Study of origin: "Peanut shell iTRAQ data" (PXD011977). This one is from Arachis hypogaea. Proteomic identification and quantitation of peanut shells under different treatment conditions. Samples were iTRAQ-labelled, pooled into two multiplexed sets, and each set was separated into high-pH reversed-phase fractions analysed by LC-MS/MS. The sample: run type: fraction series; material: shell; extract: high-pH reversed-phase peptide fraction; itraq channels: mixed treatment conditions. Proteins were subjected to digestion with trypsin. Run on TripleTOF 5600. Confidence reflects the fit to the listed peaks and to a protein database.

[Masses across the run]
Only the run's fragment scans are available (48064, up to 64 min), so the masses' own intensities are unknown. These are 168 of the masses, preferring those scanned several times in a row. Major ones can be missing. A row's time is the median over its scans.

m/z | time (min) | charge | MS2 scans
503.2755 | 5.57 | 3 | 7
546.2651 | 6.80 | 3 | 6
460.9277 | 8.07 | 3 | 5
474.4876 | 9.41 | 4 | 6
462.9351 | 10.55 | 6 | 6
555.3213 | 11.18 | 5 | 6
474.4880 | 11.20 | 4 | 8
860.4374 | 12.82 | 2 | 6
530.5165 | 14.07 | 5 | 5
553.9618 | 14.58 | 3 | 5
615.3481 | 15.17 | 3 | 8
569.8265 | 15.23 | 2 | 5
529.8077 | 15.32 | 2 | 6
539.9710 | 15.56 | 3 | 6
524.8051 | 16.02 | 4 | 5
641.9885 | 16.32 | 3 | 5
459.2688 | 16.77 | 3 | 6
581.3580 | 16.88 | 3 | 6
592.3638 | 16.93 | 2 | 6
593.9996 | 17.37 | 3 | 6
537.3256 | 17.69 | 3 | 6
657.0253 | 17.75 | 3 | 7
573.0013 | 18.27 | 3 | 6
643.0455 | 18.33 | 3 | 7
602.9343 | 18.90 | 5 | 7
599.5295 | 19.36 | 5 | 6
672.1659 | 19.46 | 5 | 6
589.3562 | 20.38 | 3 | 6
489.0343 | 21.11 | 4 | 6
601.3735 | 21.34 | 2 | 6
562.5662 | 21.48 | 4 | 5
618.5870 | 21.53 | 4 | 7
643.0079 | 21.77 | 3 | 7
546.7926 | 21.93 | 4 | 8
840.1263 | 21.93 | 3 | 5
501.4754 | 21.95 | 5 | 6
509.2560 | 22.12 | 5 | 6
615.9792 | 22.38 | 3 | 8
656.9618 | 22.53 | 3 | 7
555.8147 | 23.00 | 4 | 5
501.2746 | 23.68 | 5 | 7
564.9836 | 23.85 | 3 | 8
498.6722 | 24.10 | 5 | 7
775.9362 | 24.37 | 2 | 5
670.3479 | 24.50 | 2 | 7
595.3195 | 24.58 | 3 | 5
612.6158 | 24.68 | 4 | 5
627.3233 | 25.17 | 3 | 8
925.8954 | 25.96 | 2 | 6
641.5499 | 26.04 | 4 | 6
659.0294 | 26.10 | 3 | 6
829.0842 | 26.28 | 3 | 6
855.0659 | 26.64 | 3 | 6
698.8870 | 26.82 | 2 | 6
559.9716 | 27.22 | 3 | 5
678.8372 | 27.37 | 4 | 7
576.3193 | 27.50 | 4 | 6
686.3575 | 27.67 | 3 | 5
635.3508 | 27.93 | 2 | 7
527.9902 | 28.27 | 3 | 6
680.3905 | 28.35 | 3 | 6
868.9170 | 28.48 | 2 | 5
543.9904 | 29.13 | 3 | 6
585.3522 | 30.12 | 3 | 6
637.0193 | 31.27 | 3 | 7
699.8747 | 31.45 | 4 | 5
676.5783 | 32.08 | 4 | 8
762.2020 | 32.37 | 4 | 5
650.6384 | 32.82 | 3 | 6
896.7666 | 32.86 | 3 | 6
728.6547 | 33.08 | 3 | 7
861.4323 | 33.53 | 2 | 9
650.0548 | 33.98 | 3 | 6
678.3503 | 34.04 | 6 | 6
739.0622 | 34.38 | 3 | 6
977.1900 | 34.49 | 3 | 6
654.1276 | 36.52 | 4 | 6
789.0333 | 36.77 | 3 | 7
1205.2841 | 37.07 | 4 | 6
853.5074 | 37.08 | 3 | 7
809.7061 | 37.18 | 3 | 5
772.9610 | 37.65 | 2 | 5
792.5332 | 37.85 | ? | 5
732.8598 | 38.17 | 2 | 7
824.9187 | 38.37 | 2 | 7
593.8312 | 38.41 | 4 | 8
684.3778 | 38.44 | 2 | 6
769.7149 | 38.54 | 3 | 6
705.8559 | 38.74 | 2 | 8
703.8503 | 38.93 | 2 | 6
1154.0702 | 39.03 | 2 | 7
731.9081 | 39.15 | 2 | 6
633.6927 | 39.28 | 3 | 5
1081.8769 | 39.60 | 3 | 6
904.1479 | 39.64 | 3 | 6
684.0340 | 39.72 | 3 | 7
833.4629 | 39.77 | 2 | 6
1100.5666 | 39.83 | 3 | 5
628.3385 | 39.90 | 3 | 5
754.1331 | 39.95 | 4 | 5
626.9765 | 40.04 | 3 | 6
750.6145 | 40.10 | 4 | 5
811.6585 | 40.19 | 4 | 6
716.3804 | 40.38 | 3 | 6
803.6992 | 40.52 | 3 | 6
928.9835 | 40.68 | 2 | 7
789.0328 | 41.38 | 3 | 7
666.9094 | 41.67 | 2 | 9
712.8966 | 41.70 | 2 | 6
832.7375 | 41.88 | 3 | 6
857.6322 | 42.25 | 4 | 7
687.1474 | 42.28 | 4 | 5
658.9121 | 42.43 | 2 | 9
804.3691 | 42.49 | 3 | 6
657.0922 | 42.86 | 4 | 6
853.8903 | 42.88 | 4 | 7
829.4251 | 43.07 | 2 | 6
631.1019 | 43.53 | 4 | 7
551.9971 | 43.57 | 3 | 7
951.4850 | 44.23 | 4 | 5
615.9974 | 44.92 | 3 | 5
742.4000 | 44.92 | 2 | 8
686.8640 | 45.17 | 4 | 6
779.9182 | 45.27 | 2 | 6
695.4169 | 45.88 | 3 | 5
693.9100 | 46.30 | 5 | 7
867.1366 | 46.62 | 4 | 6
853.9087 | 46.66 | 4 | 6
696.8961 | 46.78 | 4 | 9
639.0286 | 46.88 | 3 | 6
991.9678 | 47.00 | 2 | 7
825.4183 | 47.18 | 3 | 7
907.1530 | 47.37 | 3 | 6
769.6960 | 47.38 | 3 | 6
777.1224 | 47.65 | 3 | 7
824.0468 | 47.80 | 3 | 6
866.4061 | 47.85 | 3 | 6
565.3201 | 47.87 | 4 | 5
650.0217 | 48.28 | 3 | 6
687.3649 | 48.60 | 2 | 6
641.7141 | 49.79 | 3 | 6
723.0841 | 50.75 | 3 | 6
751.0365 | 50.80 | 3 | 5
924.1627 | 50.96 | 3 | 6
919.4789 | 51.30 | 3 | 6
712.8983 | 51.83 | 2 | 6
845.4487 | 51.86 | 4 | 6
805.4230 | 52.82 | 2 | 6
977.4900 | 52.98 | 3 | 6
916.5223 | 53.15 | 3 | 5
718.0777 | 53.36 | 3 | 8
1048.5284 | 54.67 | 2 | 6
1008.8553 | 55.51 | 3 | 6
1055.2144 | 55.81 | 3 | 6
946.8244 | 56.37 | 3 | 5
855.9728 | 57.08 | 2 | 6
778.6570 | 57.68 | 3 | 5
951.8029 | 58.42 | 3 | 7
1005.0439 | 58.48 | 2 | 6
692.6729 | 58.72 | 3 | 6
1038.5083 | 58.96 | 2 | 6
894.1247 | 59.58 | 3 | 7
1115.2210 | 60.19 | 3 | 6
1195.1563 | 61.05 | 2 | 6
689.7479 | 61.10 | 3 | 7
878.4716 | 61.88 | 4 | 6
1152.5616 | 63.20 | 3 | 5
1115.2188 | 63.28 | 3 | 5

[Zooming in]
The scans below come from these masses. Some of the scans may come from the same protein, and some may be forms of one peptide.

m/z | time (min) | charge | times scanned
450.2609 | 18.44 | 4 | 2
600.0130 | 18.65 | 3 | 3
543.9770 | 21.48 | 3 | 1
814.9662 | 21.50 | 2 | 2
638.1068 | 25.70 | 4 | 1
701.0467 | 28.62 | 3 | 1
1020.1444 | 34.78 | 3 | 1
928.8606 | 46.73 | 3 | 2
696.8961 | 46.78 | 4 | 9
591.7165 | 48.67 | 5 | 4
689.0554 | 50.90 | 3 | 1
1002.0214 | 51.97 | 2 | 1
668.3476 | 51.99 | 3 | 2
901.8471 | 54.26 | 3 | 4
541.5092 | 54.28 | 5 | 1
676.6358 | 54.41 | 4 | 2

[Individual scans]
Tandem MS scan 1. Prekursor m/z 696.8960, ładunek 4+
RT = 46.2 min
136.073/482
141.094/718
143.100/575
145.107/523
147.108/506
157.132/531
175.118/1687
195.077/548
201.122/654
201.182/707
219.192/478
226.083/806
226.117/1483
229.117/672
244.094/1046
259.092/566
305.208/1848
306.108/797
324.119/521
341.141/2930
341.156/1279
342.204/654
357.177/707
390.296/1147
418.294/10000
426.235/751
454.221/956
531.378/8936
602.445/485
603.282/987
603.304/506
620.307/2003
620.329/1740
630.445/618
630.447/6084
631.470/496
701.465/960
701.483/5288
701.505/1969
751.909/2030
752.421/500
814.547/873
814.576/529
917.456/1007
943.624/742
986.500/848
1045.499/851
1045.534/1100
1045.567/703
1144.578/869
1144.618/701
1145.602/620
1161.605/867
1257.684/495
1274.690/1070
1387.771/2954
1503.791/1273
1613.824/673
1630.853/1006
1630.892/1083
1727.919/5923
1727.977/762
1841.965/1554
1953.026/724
Fragment matches: y1 (175.118); y5 (620.307); y10 (1161.605); y11 (1274.690); y12 (1387.771); y13²⁺ (751.909); y14 (1630.853); y15 (1727.919); y16 (1841.965); b1 (418.294); b2 (531.378); b3 (630.447); b4 (701.483); b5 (814.576); y5-NH3 (603.282); y8-NH3 (917.456); y10-NH3 (1144.578); y14-NH3 (1613.824); a1 (390.296); a3 (602.445); int. DI-CO (201.122); int. EN-H2O (226.083); int. PQ (226.117); int. DI (229.117); int. EN (244.094); int. ENP (341.141); int. IEN (357.177); immonium Y (136.073); cleaved tag (305.208)
Sequence: (+304.21)-IIVAIENPQDIIVQSARPYGQR
Match confidence: near certain
From: Small ribosomal subunit protein uS2 (Ahy_A02g009213, A0A445EGC9)

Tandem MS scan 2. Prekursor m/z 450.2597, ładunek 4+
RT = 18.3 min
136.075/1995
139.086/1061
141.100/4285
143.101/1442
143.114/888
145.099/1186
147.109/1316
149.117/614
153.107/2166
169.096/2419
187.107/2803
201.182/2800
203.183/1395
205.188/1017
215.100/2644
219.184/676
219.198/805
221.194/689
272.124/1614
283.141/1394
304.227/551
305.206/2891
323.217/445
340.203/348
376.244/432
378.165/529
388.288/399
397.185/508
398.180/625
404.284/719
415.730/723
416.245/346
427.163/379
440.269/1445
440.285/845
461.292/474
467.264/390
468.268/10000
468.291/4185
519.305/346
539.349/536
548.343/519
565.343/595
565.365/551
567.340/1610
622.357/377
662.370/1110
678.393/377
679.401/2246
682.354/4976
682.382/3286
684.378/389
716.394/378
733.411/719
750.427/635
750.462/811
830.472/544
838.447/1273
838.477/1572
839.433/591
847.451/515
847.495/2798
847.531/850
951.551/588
Fragment matches: y2 (565.365); y3 (679.401); y3²⁺ (340.203); y4 (750.427); y5 (847.495); b1 (468.268); b2 (567.340); b3 (682.382); b5 (838.447); b6 (951.551); y2-NH3 (548.343); y3-NH3 (662.370); y4-NH3 (733.411); y5-NH3 (830.472); y5-NH3²⁺ (415.730); a1 (440.285); a2 (539.349); int. DVG (272.124); int. PAN (283.141); immonium Y (136.075)
Sequence: (+304.21)-YVDVGIPANNK(+304.21)
Match confidence: near certain
From: Small ribosomal subunit protein uS2 (Ahy_A02g009213, A0A445EGC9)

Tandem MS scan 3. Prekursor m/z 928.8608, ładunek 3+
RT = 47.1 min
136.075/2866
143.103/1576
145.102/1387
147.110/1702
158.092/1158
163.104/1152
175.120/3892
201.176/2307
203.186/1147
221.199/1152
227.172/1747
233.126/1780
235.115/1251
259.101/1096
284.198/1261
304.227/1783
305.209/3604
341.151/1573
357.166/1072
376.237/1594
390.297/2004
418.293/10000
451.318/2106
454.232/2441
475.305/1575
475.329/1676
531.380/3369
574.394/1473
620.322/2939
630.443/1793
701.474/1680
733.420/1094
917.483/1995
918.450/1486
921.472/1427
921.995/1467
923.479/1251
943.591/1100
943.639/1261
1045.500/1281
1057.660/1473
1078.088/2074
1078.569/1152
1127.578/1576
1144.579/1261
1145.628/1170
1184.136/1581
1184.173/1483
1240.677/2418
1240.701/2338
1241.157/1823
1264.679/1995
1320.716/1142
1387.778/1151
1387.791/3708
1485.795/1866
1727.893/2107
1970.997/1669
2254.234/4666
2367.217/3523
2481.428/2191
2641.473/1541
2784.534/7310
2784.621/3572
Same neutral mass as scan 1, at another charge. The peaks in common include that scan's b1, b2, b3, b4, y1, y5, y12 and y15.
Fragment matches: y1 (175.120); y5 (620.322); y12 (1387.778); y15 (1727.893); y16²⁺ (921.472); y17 (1970.997); y19²⁺ (1078.088); y20 (2254.234); y20²⁺ (1127.578); y21²⁺ (1184.136); b1 (418.293); b2 (531.380); b3 (630.443); b4 (701.474); b7 (1057.660); y1-NH3 (158.092); y9-NH3 (1045.500); y10-NH3 (1144.579); y13-NH3 (1485.795); a1 (390.297); int. IVA (284.198); immonium Y (136.075)
Sequence: (+304.21)-IIVAIENPQDIIVQSARPYGQR
Match confidence: very likely
From: Small ribosomal subunit protein uS2 (Ahy_A02g009213, A0A445EGC9)

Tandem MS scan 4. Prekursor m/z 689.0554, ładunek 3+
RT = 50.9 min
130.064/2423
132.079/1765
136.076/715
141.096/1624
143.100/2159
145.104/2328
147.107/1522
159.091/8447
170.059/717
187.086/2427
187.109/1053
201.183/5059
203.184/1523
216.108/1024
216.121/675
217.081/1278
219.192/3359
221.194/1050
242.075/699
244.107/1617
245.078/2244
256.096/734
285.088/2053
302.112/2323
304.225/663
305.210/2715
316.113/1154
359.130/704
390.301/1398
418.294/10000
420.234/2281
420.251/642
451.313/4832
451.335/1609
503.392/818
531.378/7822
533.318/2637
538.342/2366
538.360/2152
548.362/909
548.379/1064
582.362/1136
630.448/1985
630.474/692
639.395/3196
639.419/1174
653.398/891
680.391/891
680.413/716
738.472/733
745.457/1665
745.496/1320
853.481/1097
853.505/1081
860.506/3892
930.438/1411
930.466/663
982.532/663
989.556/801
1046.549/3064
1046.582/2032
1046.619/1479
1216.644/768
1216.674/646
Fragment matches: y1 (451.313); y2 (582.362); y3 (653.398); b1 (420.234); b2 (533.318); b3 (680.391); b6 (982.532); cleaved tag (305.210)
Sequence: (+304.21)-DIFSSQLFGLAMK(+304.21)
Match confidence: very likely
From: ent-kaurene monooxygenase (Ahy_A07g037425, A0A445CIT2)
Probable second peptide in the scan: (+304.21)-LLVDDEGLGWDEAWDVTSK(+304.21) (4+), giving b2 (531.378); b3 (630.448); y3 (639.395); b5 (860.506); b9 (1216.674)

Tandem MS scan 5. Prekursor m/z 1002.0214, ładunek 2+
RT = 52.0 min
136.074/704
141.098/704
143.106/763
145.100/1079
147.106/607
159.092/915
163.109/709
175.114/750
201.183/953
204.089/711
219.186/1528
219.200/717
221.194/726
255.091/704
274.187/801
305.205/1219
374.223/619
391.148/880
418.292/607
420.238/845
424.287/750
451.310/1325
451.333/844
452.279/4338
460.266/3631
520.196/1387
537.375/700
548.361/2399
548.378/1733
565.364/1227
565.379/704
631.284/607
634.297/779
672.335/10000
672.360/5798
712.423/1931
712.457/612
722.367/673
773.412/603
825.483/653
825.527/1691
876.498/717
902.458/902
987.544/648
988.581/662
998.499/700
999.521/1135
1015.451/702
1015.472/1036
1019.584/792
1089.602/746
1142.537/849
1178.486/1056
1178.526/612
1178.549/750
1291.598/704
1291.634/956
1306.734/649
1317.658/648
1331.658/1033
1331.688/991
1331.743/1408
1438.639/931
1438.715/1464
Fragment matches: y2 (274.187); y3 (460.266); y5 (672.335); y9 (1015.451); y10 (1178.526); y11 (1291.598); b1 (452.279); b2 (565.364); b3 (712.423); b4 (825.527); b5 (988.581); b9 (1331.688); a1 (424.287); a2 (537.375); immonium Y (136.074); immonium W (159.092)
Sequence: (+304.21)-FIFLYGGNDPDWVR
Match confidence: near certain
From: Protein SIEVE ELEMENT OCCLUSION B (Ahy_A06g029900, A0A445CUI0)

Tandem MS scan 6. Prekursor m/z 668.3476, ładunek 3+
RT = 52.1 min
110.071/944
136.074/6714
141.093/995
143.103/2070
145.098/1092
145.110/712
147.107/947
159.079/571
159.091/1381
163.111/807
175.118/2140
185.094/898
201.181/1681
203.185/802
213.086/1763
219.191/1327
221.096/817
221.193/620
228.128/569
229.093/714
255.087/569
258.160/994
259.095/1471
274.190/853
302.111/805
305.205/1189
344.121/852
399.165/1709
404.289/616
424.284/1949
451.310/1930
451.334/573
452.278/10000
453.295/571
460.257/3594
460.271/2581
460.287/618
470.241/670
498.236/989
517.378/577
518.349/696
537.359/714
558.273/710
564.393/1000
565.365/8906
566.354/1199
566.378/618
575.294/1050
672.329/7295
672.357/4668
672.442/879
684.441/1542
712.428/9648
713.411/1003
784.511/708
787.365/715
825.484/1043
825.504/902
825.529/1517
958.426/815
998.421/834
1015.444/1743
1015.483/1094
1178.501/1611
Same neutral mass as scan 5, in a different charge state and at about the same time. Recurring here: scan 5's b1, b2, b3, b4, y2, y3, y9 and y10.
Fragment matches: y1 (175.118); y2 (274.190); y3 (460.271); y4 (575.294); y5 (672.357); y6 (787.365); y8 (958.426); y9 (1015.444); y10 (1178.501); b1 (452.278); b2 (565.365); b3 (712.428); b4 (825.529); y4-NH3 (558.273); y9-NH3 (998.421); a1 (424.284); a2 (537.359); a3 (684.441); int. DP (213.086); int. GGN (229.093); int. DW (302.111); int. GGND (344.121); int. PDW (399.165); immonium Y (136.074); immonium W (159.091)
Sequence: (+304.21)-FIFLYGGNDPDWVR
Match confidence: near certain
From: Protein SIEVE ELEMENT OCCLUSION B (Ahy_A06g029900, A0A445CUI0)

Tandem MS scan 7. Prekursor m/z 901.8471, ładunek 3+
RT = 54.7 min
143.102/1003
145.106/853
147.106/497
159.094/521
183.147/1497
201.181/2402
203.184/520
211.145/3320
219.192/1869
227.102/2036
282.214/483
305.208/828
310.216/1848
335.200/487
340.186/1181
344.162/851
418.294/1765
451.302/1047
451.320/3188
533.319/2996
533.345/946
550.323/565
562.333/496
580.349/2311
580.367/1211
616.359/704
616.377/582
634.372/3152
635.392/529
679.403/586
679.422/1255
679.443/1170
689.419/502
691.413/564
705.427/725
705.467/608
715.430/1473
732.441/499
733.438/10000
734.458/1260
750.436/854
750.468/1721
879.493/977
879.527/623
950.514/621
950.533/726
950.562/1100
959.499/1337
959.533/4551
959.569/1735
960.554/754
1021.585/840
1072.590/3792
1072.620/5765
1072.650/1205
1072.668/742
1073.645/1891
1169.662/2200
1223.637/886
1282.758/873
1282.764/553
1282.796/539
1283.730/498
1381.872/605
Fragment matches: y1 (451.320); y2 (580.367); y3 (679.422); y4 (750.468); y5 (879.493); y6 (950.533); y7 (1021.585); y9 (1223.637); b1 (418.294); b2 (533.319); b3 (634.372); b4 (733.438); b6 (959.533); b7 (1072.620); b8 (1169.662); b9 (1282.758); y4-H2O (732.441); b3-H2O (616.359); b4-H2O (715.430); int. LP-CO (183.147); int. LP (211.145); int. PE (227.102); int. PEL (340.186); int. PELPL (550.323)
Sequence: (+304.21)-IDTVPELPLVVSDAAEAVEK(+304.21)
Match confidence: near certain
From: Large ribosomal subunit protein uL4 C-terminal domain-containing protein (Ahy_B02g059350, A0A445AGJ8)

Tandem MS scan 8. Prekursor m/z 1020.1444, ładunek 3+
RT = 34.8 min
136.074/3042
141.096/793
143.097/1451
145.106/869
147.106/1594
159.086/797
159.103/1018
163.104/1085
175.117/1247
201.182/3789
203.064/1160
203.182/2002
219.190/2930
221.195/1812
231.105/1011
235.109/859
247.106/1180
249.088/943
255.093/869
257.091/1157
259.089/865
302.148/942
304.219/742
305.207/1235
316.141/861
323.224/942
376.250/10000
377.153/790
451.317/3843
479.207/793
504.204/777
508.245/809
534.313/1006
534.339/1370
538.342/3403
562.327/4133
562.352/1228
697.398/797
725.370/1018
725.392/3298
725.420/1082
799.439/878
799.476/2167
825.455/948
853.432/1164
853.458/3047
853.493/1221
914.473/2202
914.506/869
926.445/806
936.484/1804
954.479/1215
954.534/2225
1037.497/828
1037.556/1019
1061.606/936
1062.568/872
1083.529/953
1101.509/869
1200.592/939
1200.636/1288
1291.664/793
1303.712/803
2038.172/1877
Fragment matches: y1 (451.317); y2 (538.342); y4 (799.476); y5 (914.473); y8 (1291.664); b1 (376.250); b2 (562.327); b3 (725.392); b4 (853.458); b7 (1200.592); b5-H2O (936.484); b6-H2O (1083.529); a2 (534.339); a3 (697.398); a4 (825.455); int. SD (203.064); int. FS (235.109); int. TM(+15.99) (249.088); immonium Y (136.074)
Sequence: (+304.21)-AWYQTM(+15.99)VSDSDYTEFDNFSK(+304.21)
Match confidence: near certain
From: Large ribosomal subunit protein uL4 C-terminal domain-containing protein (Ahy_B02g059350, A0A445AGJ8)

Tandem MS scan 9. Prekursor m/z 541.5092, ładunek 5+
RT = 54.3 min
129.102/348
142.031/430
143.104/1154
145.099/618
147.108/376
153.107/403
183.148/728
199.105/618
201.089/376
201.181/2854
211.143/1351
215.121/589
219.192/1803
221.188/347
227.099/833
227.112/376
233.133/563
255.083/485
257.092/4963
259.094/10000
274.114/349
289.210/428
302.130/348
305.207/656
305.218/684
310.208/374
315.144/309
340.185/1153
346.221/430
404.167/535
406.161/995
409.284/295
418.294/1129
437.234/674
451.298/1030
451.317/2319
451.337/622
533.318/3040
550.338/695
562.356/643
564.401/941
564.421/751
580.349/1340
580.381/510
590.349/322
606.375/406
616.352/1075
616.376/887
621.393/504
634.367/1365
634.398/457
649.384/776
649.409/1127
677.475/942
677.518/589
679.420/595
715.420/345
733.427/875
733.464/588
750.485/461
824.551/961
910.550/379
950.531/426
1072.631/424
The same neutral mass as scan 7, at another charge and at about the same time. Shared peaks include that scan's b1, b2, b3, b4, b7, y1, y3 and y6.
Fragment matches: y1 (451.317); y2 (580.349); y3 (679.420); y6 (950.531); b1 (418.294); b2 (533.318); b3 (634.367); b4 (733.427); b7 (1072.631); y2-H2O (562.356); b3-H2O (616.352); b4-H2O (715.420); a3 (606.375); int. VSD (302.130); int. PLV (310.208); int. PEL (340.185); int. PELP (437.234); int. PELPLV (649.384)
Sequence: (+304.21)-IDTVPELPLVVSDAAEAVEK(+304.21)
Match confidence: very likely
From: Large ribosomal subunit protein uL4 C-terminal domain-containing protein (Ahy_B02g059350, A0A445AGJ8)

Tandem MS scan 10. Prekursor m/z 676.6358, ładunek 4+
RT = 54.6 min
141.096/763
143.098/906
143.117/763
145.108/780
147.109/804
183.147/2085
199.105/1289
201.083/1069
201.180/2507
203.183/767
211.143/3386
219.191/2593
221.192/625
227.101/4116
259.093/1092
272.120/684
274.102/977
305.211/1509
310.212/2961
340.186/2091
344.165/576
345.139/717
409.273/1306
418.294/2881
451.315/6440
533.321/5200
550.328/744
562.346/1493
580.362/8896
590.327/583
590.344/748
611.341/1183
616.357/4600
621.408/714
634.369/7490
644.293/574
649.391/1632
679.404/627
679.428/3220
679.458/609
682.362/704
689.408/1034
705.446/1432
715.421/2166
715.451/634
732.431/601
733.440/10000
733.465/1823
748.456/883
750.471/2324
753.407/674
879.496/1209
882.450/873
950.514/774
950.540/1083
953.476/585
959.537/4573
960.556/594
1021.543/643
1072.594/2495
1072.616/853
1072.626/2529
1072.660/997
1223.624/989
The same neutral mass as scan 9, in a different charge state and at about the same time. Recurring here: scan 9's b2, b3, b4, b7, y1, y2, y3 and y6.
Fragment matches: y1 (451.315); y2 (580.362); y3 (679.428); y4 (750.471); y5 (879.496); y6 (950.540); y9 (1223.624); b1 (418.294); b2 (533.321); b3 (634.369); b4 (733.440); b6 (959.537); b7 (1072.616); y2-H2O (562.346); b3-H2O (616.357); b4-H2O (715.421); a4 (705.446); int. LP-CO (183.147); int. PE-CO (199.105); int. LP (211.143); int. PE (227.101); int. SDA (274.102); int. PLV (310.212); int. PEL (340.186); int. SDAA (345.139); int. PLVVSD (611.341); int. PELPLV (649.391); cleaved tag (305.211)
Sequence: (+304.21)-IDTVPELPLVVSDAAEAVEK(+304.21)
Match confidence: near certain
From: Large ribosomal subunit protein uL4 C-terminal domain-containing protein (Ahy_B02g059350, A0A445AGJ8)

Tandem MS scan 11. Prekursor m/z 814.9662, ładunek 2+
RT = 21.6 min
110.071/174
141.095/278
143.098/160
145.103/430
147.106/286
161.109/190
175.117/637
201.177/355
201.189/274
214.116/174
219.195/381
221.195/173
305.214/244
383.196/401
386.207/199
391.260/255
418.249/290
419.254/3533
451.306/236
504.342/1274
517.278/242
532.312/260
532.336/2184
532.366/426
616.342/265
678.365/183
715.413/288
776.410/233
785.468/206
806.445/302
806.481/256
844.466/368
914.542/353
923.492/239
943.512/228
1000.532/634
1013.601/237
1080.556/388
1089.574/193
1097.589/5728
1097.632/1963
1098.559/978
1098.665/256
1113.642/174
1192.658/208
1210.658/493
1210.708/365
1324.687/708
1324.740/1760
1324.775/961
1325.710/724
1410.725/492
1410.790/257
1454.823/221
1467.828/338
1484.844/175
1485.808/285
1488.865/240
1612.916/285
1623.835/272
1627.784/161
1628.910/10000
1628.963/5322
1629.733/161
Fragment matches: y1 (175.117); y4 (517.278); y5 (616.342); y6 (715.413); y7 (844.466); y8 (943.512); y9 (1000.532); y10 (1097.589); y11 (1210.658); b1 (419.254); b2 (532.336); b5 (785.468); b6 (914.542); b7 (1013.601); b11 (1454.823); y3-NH3 (386.207); y10-NH3 (1080.556); y11-H2O (1192.658); a1 (391.260); a2 (504.342); p-NH3²⁺ (806.445); p (1628.910); cleaved tag (305.214)
Sequence: (+304.21)-NIPGVEVVNVER
Match confidence: near certain
From: Large ribosomal subunit protein uL4 C-terminal domain-containing protein (Ahy_B02g059350, A0A445AGJ8)

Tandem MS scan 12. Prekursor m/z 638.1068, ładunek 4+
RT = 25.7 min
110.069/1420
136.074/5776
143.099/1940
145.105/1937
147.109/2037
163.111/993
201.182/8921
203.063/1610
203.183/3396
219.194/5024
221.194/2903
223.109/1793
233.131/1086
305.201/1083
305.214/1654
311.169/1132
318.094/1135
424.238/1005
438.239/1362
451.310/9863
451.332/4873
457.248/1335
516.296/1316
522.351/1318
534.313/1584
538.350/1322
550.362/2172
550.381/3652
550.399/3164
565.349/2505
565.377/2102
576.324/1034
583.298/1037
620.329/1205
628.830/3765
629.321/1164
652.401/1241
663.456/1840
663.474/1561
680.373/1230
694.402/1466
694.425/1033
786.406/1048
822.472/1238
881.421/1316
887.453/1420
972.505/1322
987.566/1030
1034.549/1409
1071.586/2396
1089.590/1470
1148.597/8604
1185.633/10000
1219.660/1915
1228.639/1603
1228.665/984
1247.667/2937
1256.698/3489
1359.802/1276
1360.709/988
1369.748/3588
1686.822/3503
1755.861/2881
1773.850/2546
Fragment matches: y1 (451.310); y2 (550.381); y3 (663.474); b5²⁺ (438.239); b6 (972.505); b7 (1071.586); b8 (1185.633); b9²⁺ (628.830); b10 (1369.748); b12²⁺ (786.406); b13 (1686.822); b14 (1773.850); b14²⁺ (887.453); b9-NH3²⁺ (620.329); b14-H2O (1755.861); int. PVN (311.169)
Sequence: (+304.21)-GERPMPVNALSDDSILVK(+304.21)
Match confidence: near certain
From: Protein SIEVE ELEMENT OCCLUSION B (Ahy_A06g029900, A0A445CUI0)

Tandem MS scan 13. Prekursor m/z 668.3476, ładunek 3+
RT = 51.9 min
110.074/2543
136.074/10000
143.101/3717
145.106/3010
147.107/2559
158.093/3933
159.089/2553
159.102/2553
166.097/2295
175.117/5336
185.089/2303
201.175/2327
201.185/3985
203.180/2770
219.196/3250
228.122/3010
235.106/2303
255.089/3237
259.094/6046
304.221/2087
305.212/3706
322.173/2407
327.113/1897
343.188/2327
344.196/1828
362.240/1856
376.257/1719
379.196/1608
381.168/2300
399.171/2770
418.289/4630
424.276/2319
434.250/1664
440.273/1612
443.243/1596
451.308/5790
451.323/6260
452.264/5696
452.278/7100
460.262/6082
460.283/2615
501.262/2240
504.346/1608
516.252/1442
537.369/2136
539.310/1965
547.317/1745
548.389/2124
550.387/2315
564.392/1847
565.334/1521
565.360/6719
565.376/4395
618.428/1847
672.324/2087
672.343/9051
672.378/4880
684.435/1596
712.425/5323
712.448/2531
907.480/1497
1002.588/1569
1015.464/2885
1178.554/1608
The same precursor as scan 6 and at about the same time. Shared peaks include scan 6's b1, b2, b3, y1, y3 and y5.
Fragment matches: y1 (175.117); y3 (460.262); y5 (672.343); b1 (452.278); b2 (565.360); b3 (712.425); y1-NH3 (158.093); a2 (537.369); a3 (684.435); immonium Y (136.074); immonium W (159.089); cleaved tag (305.212)
Sequence: (+304.21)-FIFLYGGNDPDWVR
Match confidence: near certain
From: Protein SIEVE ELEMENT OCCLUSION B (Ahy_A06g029900, A0A445CUI0)

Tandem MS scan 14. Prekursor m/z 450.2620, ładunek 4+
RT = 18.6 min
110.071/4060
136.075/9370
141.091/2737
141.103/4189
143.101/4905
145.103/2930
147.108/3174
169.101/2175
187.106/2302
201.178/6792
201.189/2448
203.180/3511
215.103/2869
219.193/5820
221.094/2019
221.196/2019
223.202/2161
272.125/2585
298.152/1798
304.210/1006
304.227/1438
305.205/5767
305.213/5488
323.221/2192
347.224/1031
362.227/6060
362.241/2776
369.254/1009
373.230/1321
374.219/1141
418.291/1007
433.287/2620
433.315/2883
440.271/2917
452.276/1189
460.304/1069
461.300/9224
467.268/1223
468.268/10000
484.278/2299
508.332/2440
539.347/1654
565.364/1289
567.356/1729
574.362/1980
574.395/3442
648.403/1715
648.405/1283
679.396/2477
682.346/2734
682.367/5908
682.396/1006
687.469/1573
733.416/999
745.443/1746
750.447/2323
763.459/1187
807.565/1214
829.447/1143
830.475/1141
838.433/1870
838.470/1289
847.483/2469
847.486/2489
The same precursor as scan 2 and at about the same time. Recurring here: that scan's b1, b3, y2, y3 and y5.
Fragment matches: y2 (565.364); y3 (679.396); y4 (750.447); y5 (847.486); b1 (468.268); b3 (682.367); b5 (838.470); y4-NH3 (733.416); y5-NH3 (830.475); a1 (440.271); a2 (539.347); int. DVG (272.125); immonium Y (136.075); cleaved tag (305.213)
Sequence: (+304.21)-YVDVGIPANNK(+304.21)
Match confidence: near certain
From: Small ribosomal subunit protein uS2 (Ahy_A02g009213, A0A445EGC9)

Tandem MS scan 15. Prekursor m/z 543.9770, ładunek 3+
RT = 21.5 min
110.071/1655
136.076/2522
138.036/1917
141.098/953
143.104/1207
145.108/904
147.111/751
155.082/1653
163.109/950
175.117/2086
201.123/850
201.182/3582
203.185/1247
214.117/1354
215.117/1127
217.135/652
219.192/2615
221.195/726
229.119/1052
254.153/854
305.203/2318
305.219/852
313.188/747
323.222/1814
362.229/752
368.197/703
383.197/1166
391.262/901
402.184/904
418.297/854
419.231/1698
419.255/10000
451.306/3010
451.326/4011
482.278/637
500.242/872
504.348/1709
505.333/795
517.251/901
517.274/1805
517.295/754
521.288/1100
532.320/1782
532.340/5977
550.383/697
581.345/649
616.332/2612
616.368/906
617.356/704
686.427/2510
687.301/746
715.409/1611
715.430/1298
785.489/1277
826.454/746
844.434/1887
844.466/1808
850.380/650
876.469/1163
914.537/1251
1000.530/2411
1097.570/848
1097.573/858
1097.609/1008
Fragment matches: y1 (175.117); y4 (517.274); y5 (616.332); y6 (715.409); y7 (844.466); y9 (1000.530); y10 (1097.609); b1 (419.255); b2 (532.340); b4 (686.427); b5 (785.489); b6 (914.537); y4-NH3 (500.242); y7-H2O (826.454); a1 (391.262); a2 (504.348); int. PGV (254.153); int. VVN (313.188)
Sequence: (+304.21)-NIPGVEVVNVER at M+1
Match confidence: near certain
From: Large ribosomal subunit protein uL4 C-terminal domain-containing protein (Ahy_B02g059350, A0A445AGJ8)

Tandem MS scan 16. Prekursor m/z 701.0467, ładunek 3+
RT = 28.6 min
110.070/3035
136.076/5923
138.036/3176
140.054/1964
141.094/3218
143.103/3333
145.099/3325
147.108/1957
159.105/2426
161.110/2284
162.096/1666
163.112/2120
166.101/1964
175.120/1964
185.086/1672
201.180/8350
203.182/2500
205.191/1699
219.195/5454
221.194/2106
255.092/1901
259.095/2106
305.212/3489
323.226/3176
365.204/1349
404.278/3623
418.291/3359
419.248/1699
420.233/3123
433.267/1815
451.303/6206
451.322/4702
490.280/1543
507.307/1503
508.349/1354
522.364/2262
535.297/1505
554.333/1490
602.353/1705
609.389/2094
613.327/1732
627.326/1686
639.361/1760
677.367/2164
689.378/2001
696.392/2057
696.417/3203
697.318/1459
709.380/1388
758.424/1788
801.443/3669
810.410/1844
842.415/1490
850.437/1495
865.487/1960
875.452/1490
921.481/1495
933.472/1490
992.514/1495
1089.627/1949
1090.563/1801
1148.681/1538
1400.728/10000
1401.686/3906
Fragment matches: y1 (451.322); y2 (522.364); y3 (609.389); y4 (696.417); y15²⁺ (842.415); b1 (418.291); b5 (850.437); b6 (921.481); b7 (992.514)
Sequence: (+304.21)-IMDEGAAASALASSAK(+304.21)
Match confidence: very likely
From: Exostosin GT47 domain-containing protein (Ahy_B04g070776, A0A444ZIY3)

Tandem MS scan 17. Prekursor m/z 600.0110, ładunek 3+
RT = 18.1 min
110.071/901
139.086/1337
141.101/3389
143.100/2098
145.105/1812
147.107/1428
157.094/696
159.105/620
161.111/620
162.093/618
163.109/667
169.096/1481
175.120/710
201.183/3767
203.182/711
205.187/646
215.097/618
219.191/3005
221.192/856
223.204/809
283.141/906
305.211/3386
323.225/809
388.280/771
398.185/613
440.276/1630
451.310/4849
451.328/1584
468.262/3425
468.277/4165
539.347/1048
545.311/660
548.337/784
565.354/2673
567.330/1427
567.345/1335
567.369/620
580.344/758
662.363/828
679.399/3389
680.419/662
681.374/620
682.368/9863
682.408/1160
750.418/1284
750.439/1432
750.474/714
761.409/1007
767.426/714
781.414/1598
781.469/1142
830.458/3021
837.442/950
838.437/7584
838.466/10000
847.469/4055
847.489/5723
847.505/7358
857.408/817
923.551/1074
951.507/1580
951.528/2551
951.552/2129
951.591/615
The same neutral mass as scan 2, in a different charge state and at about the same time. Shared peaks include scan 2's b2, b3, b5, b6, y2, y3, y4 and y5.
Fragment matches: y1 (451.310); y2 (565.354); y3 (679.399); y4 (750.439); y5 (847.489); b1 (468.277); b2 (567.345); b3 (682.368); b5 (838.466); b6 (951.552); y2-NH3 (548.337); y5-NH3 (830.458); a1 (440.276); a2 (539.347); a6 (923.551); int. PAN (283.141); cleaved tag (305.211)
Sequence: (+304.21)-YVDVGIPANNK(+304.21)
Match confidence: near certain
From: Small ribosomal subunit protein uS2 (Ahy_A02g009213, A0A445EGC9)

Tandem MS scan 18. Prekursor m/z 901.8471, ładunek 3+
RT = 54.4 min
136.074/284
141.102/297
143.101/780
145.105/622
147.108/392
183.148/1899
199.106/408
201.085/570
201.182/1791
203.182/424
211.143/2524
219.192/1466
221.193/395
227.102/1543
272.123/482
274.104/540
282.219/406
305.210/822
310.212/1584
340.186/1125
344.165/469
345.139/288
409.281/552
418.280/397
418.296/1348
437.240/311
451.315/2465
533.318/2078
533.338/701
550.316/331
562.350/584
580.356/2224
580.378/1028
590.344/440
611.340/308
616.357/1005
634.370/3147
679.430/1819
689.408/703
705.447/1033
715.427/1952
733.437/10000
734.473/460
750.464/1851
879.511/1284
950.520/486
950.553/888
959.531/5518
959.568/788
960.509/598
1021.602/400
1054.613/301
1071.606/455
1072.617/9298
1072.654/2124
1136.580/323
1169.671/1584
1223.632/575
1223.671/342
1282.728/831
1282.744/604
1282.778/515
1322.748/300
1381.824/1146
The same precursor as scan 7 and at about the same time. Recurring here: that scan's y1, y2, y3, y4, y5, y6, y7 and y9.
Fragment matches: y1 (451.315); y2 (580.356); y3 (679.430); y4 (750.464); y5 (879.511); y6 (950.553); y7 (1021.602); y9 (1223.632); b1 (418.296); b2 (533.318); b3 (634.370); b4 (733.437); b6 (959.531); b7 (1072.617); b8 (1169.671); b9 (1282.744); b10 (1381.824); y2-H2O (562.350); b3-H2O (616.357); b4-H2O (715.427); b7-H2O (1054.613); a4 (705.447); int. LP-CO (183.148); int. PE-CO (199.106); int. AE (201.085); int. LP (211.143); int. PE (227.102); int. AAE (272.123); int. SDA (274.104); int. PLV (310.212); int. PEL (340.186); int. SDAA (345.139); int. PLVV (409.281); int. PELP (437.240); int. PLVVSD (611.340); cleaved tag (305.210)
Sequence: (+304.21)-IDTVPELPLVVSDAAEAVEK(+304.21)
Match confidence: near certain
From: Large ribosomal subunit protein uL4 C-terminal domain-containing protein (Ahy_B02g059350, A0A445AGJ8)

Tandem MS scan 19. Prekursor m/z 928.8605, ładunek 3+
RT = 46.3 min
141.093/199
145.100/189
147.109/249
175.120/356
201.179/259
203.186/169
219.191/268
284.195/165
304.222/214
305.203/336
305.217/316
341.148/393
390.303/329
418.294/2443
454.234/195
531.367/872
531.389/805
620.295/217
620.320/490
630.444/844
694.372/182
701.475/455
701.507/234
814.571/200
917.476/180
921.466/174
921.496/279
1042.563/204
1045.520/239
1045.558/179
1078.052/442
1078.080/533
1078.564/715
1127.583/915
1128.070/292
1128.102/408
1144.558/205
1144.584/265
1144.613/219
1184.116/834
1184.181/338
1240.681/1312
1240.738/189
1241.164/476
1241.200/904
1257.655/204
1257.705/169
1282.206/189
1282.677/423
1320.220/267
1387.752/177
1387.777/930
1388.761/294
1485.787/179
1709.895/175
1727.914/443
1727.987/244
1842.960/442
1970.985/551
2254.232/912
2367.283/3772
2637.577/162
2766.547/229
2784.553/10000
The same precursor as scan 3. Recurring here: scan 3's y1, y5, y12, y15, y17, y19²⁺, y20 and y20²⁺.
Fragment matches: y1 (175.120); y5 (620.320); y12 (1387.777); y15 (1727.914); y16²⁺ (921.496); y17 (1970.985); y18²⁺ (1042.563); y19²⁺ (1078.080); y20 (2254.232); y20²⁺ (1127.583); y21 (2367.283); b1 (418.294); b2 (531.389); b3 (630.444); b4 (701.475); b5 (814.571); y8-NH3 (917.476); y9-NH3 (1045.520); y10-NH3 (1144.584); y11-NH3 (1257.655); y13-NH3 (1485.787); y15-H2O (1709.895); a1 (390.303); p (2784.553); int. IVA (284.195); int. ENP (341.148); int. IENP (454.234)
Sequence: (+304.21)-IIVAIENPQDIIVQSARPYGQR
Match confidence: very likely
From: Small ribosomal subunit protein uS2 (Ahy_A02g009213, A0A445EGC9)

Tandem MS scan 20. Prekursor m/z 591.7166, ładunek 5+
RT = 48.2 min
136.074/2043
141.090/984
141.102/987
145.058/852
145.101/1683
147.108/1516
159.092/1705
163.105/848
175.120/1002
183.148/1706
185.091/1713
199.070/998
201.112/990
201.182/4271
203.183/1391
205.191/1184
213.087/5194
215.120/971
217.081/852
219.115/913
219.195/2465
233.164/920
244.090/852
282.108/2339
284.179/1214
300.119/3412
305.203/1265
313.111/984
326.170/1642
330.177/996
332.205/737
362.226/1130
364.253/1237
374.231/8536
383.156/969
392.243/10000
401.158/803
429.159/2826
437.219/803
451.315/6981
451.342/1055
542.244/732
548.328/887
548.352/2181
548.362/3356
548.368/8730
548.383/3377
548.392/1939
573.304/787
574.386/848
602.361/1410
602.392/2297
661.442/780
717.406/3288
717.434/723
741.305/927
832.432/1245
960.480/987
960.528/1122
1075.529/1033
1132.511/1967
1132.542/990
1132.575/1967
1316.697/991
Fragment matches: none made
Sequence: unknown

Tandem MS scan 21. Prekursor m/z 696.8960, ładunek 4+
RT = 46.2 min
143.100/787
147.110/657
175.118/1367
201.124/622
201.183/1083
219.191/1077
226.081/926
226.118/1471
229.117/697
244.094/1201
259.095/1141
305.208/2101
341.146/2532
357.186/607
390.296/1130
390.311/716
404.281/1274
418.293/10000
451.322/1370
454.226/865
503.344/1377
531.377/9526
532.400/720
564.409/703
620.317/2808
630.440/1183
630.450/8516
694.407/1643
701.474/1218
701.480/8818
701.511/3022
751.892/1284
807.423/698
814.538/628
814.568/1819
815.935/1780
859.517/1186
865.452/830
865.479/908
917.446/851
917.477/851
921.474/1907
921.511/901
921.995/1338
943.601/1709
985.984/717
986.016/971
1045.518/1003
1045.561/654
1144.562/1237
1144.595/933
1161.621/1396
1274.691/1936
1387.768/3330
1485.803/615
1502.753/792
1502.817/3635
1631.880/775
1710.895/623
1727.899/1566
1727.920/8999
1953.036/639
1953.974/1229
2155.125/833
Same precursor as scan 1 and at about the same time. Shared peaks include that scan's b4, b5, y1, y5, y10, y11, y12 and y15.
Fragment matches: y1 (175.118); y5 (620.317); y10 (1161.621); y11 (1274.691); y12 (1387.768); y12²⁺ (694.407); y13 (1502.817); y14²⁺ (815.935); y15 (1727.920); y16²⁺ (921.474); y17²⁺ (986.016); y19 (2155.125); b1 (418.293); b2 (531.377); b3 (630.450); b4 (701.480); b5 (814.568); b6 (943.601); y8-NH3 (917.446); y9-NH3 (1045.518); y10-NH3 (1144.595); y13-NH3 (1485.803); y14-NH3²⁺ (807.423); y15-NH3 (1710.895); y17-NH3 (1953.974); a1 (390.296); int. DI-CO (201.124); int. EN-H2O (226.081); int. PQ (226.118); int. DI (229.117); int. EN (244.094); int. ENP (341.146); int. IENP (454.226)
Sequence: (+304.21)-IIVAIENPQDIIVQSARPYGQR
Match confidence: near certain
From: Small ribosomal subunit protein uS2 (Ahy_A02g009213, A0A445EGC9)

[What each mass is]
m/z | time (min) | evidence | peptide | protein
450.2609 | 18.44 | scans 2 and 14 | (+304.21)-YVDVGIPANNK(+304.21) | Small ribosomal subunit protein uS2 (A0A445EGC9)
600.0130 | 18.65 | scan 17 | (+304.21)-YVDVGIPANNK(+304.21) | Small ribosomal subunit protein uS2 (A0A445EGC9)
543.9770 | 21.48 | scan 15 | (+304.21)-NIPGVEVVNVER at M+1 | Large ribosomal subunit protein uL4 C-terminal domain-containing protein (A0A445AGJ8)
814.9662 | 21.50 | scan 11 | (+304.21)-NIPGVEVVNVER | Large ribosomal subunit protein uL4 C-terminal domain-containing protein (A0A445AGJ8)
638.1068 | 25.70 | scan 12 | (+304.21)-GERPMPVNALSDDSILVK(+304.21) | Protein SIEVE ELEMENT OCCLUSION B (A0A445CUI0)
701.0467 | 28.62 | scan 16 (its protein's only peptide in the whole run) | (+304.21)-IMDEGAAASALASSAK(+304.21) | Exostosin GT47 domain-containing protein (A0A444ZIY3) (rests on one peptide)
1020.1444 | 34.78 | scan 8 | (+304.21)-AWYQTM(+15.99)VSDSDYTEFDNFSK(+304.21) | Large ribosomal subunit protein uL4 C-terminal domain-containing protein (A0A445AGJ8)
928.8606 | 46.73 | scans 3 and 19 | (+304.21)-IIVAIENPQDIIVQSARPYGQR | Small ribosomal subunit protein uS2 (A0A445EGC9)
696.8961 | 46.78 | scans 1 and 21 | (+304.21)-IIVAIENPQDIIVQSARPYGQR | Small ribosomal subunit protein uS2 (A0A445EGC9)
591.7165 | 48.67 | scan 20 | unlabelled | -
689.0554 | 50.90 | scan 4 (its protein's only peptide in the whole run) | (+304.21)-DIFSSQLFGLAMK(+304.21) | ent-kaurene monooxygenase (A0A445CIT2) (rests on one peptide)
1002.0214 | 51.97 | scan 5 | (+304.21)-FIFLYGGNDPDWVR | Protein SIEVE ELEMENT OCCLUSION B (A0A445CUI0)
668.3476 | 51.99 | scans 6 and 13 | (+304.21)-FIFLYGGNDPDWVR | Protein SIEVE ELEMENT OCCLUSION B (A0A445CUI0)
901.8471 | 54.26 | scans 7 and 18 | (+304.21)-IDTVPELPLVVSDAAEAVEK(+304.21) | Large ribosomal subunit protein uL4 C-terminal domain-containing protein (A0A445AGJ8)
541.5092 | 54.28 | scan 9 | (+304.21)-IDTVPELPLVVSDAAEAVEK(+304.21) | Large ribosomal subunit protein uL4 C-terminal domain-containing protein (A0A445AGJ8)
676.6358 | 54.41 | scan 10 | (+304.21)-IDTVPELPLVVSDAAEAVEK(+304.21) | Large ribosomal subunit protein uL4 C-terminal domain-containing protein (A0A445AGJ8)

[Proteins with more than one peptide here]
- Scans 1, 2, 3, 14, 17, 19 and 21: 2 peptides of Small ribosomal subunit protein uS2 (Ahy_A02g009213, A0A445EGC9). These scans cover residues 67-88 and 159-169 of its 666 residues.
- Scans 5, 6, 12 and 13: 2 peptides of Protein SIEVE ELEMENT OCCLUSION B (Ahy_A06g029900, A0A445CUI0). These scans cover residues 16-33 and 516-529 of its 735 residues.
- Scans 7, 8, 9, 10, 11, 15 and 18: 3 peptides of Large ribosomal subunit protein uL4 C-terminal domain-containing protein (Ahy_B02g059350, A0A445AGJ8). These scans cover residues 149-168, 229-240 and 381-400 of its 406 residues.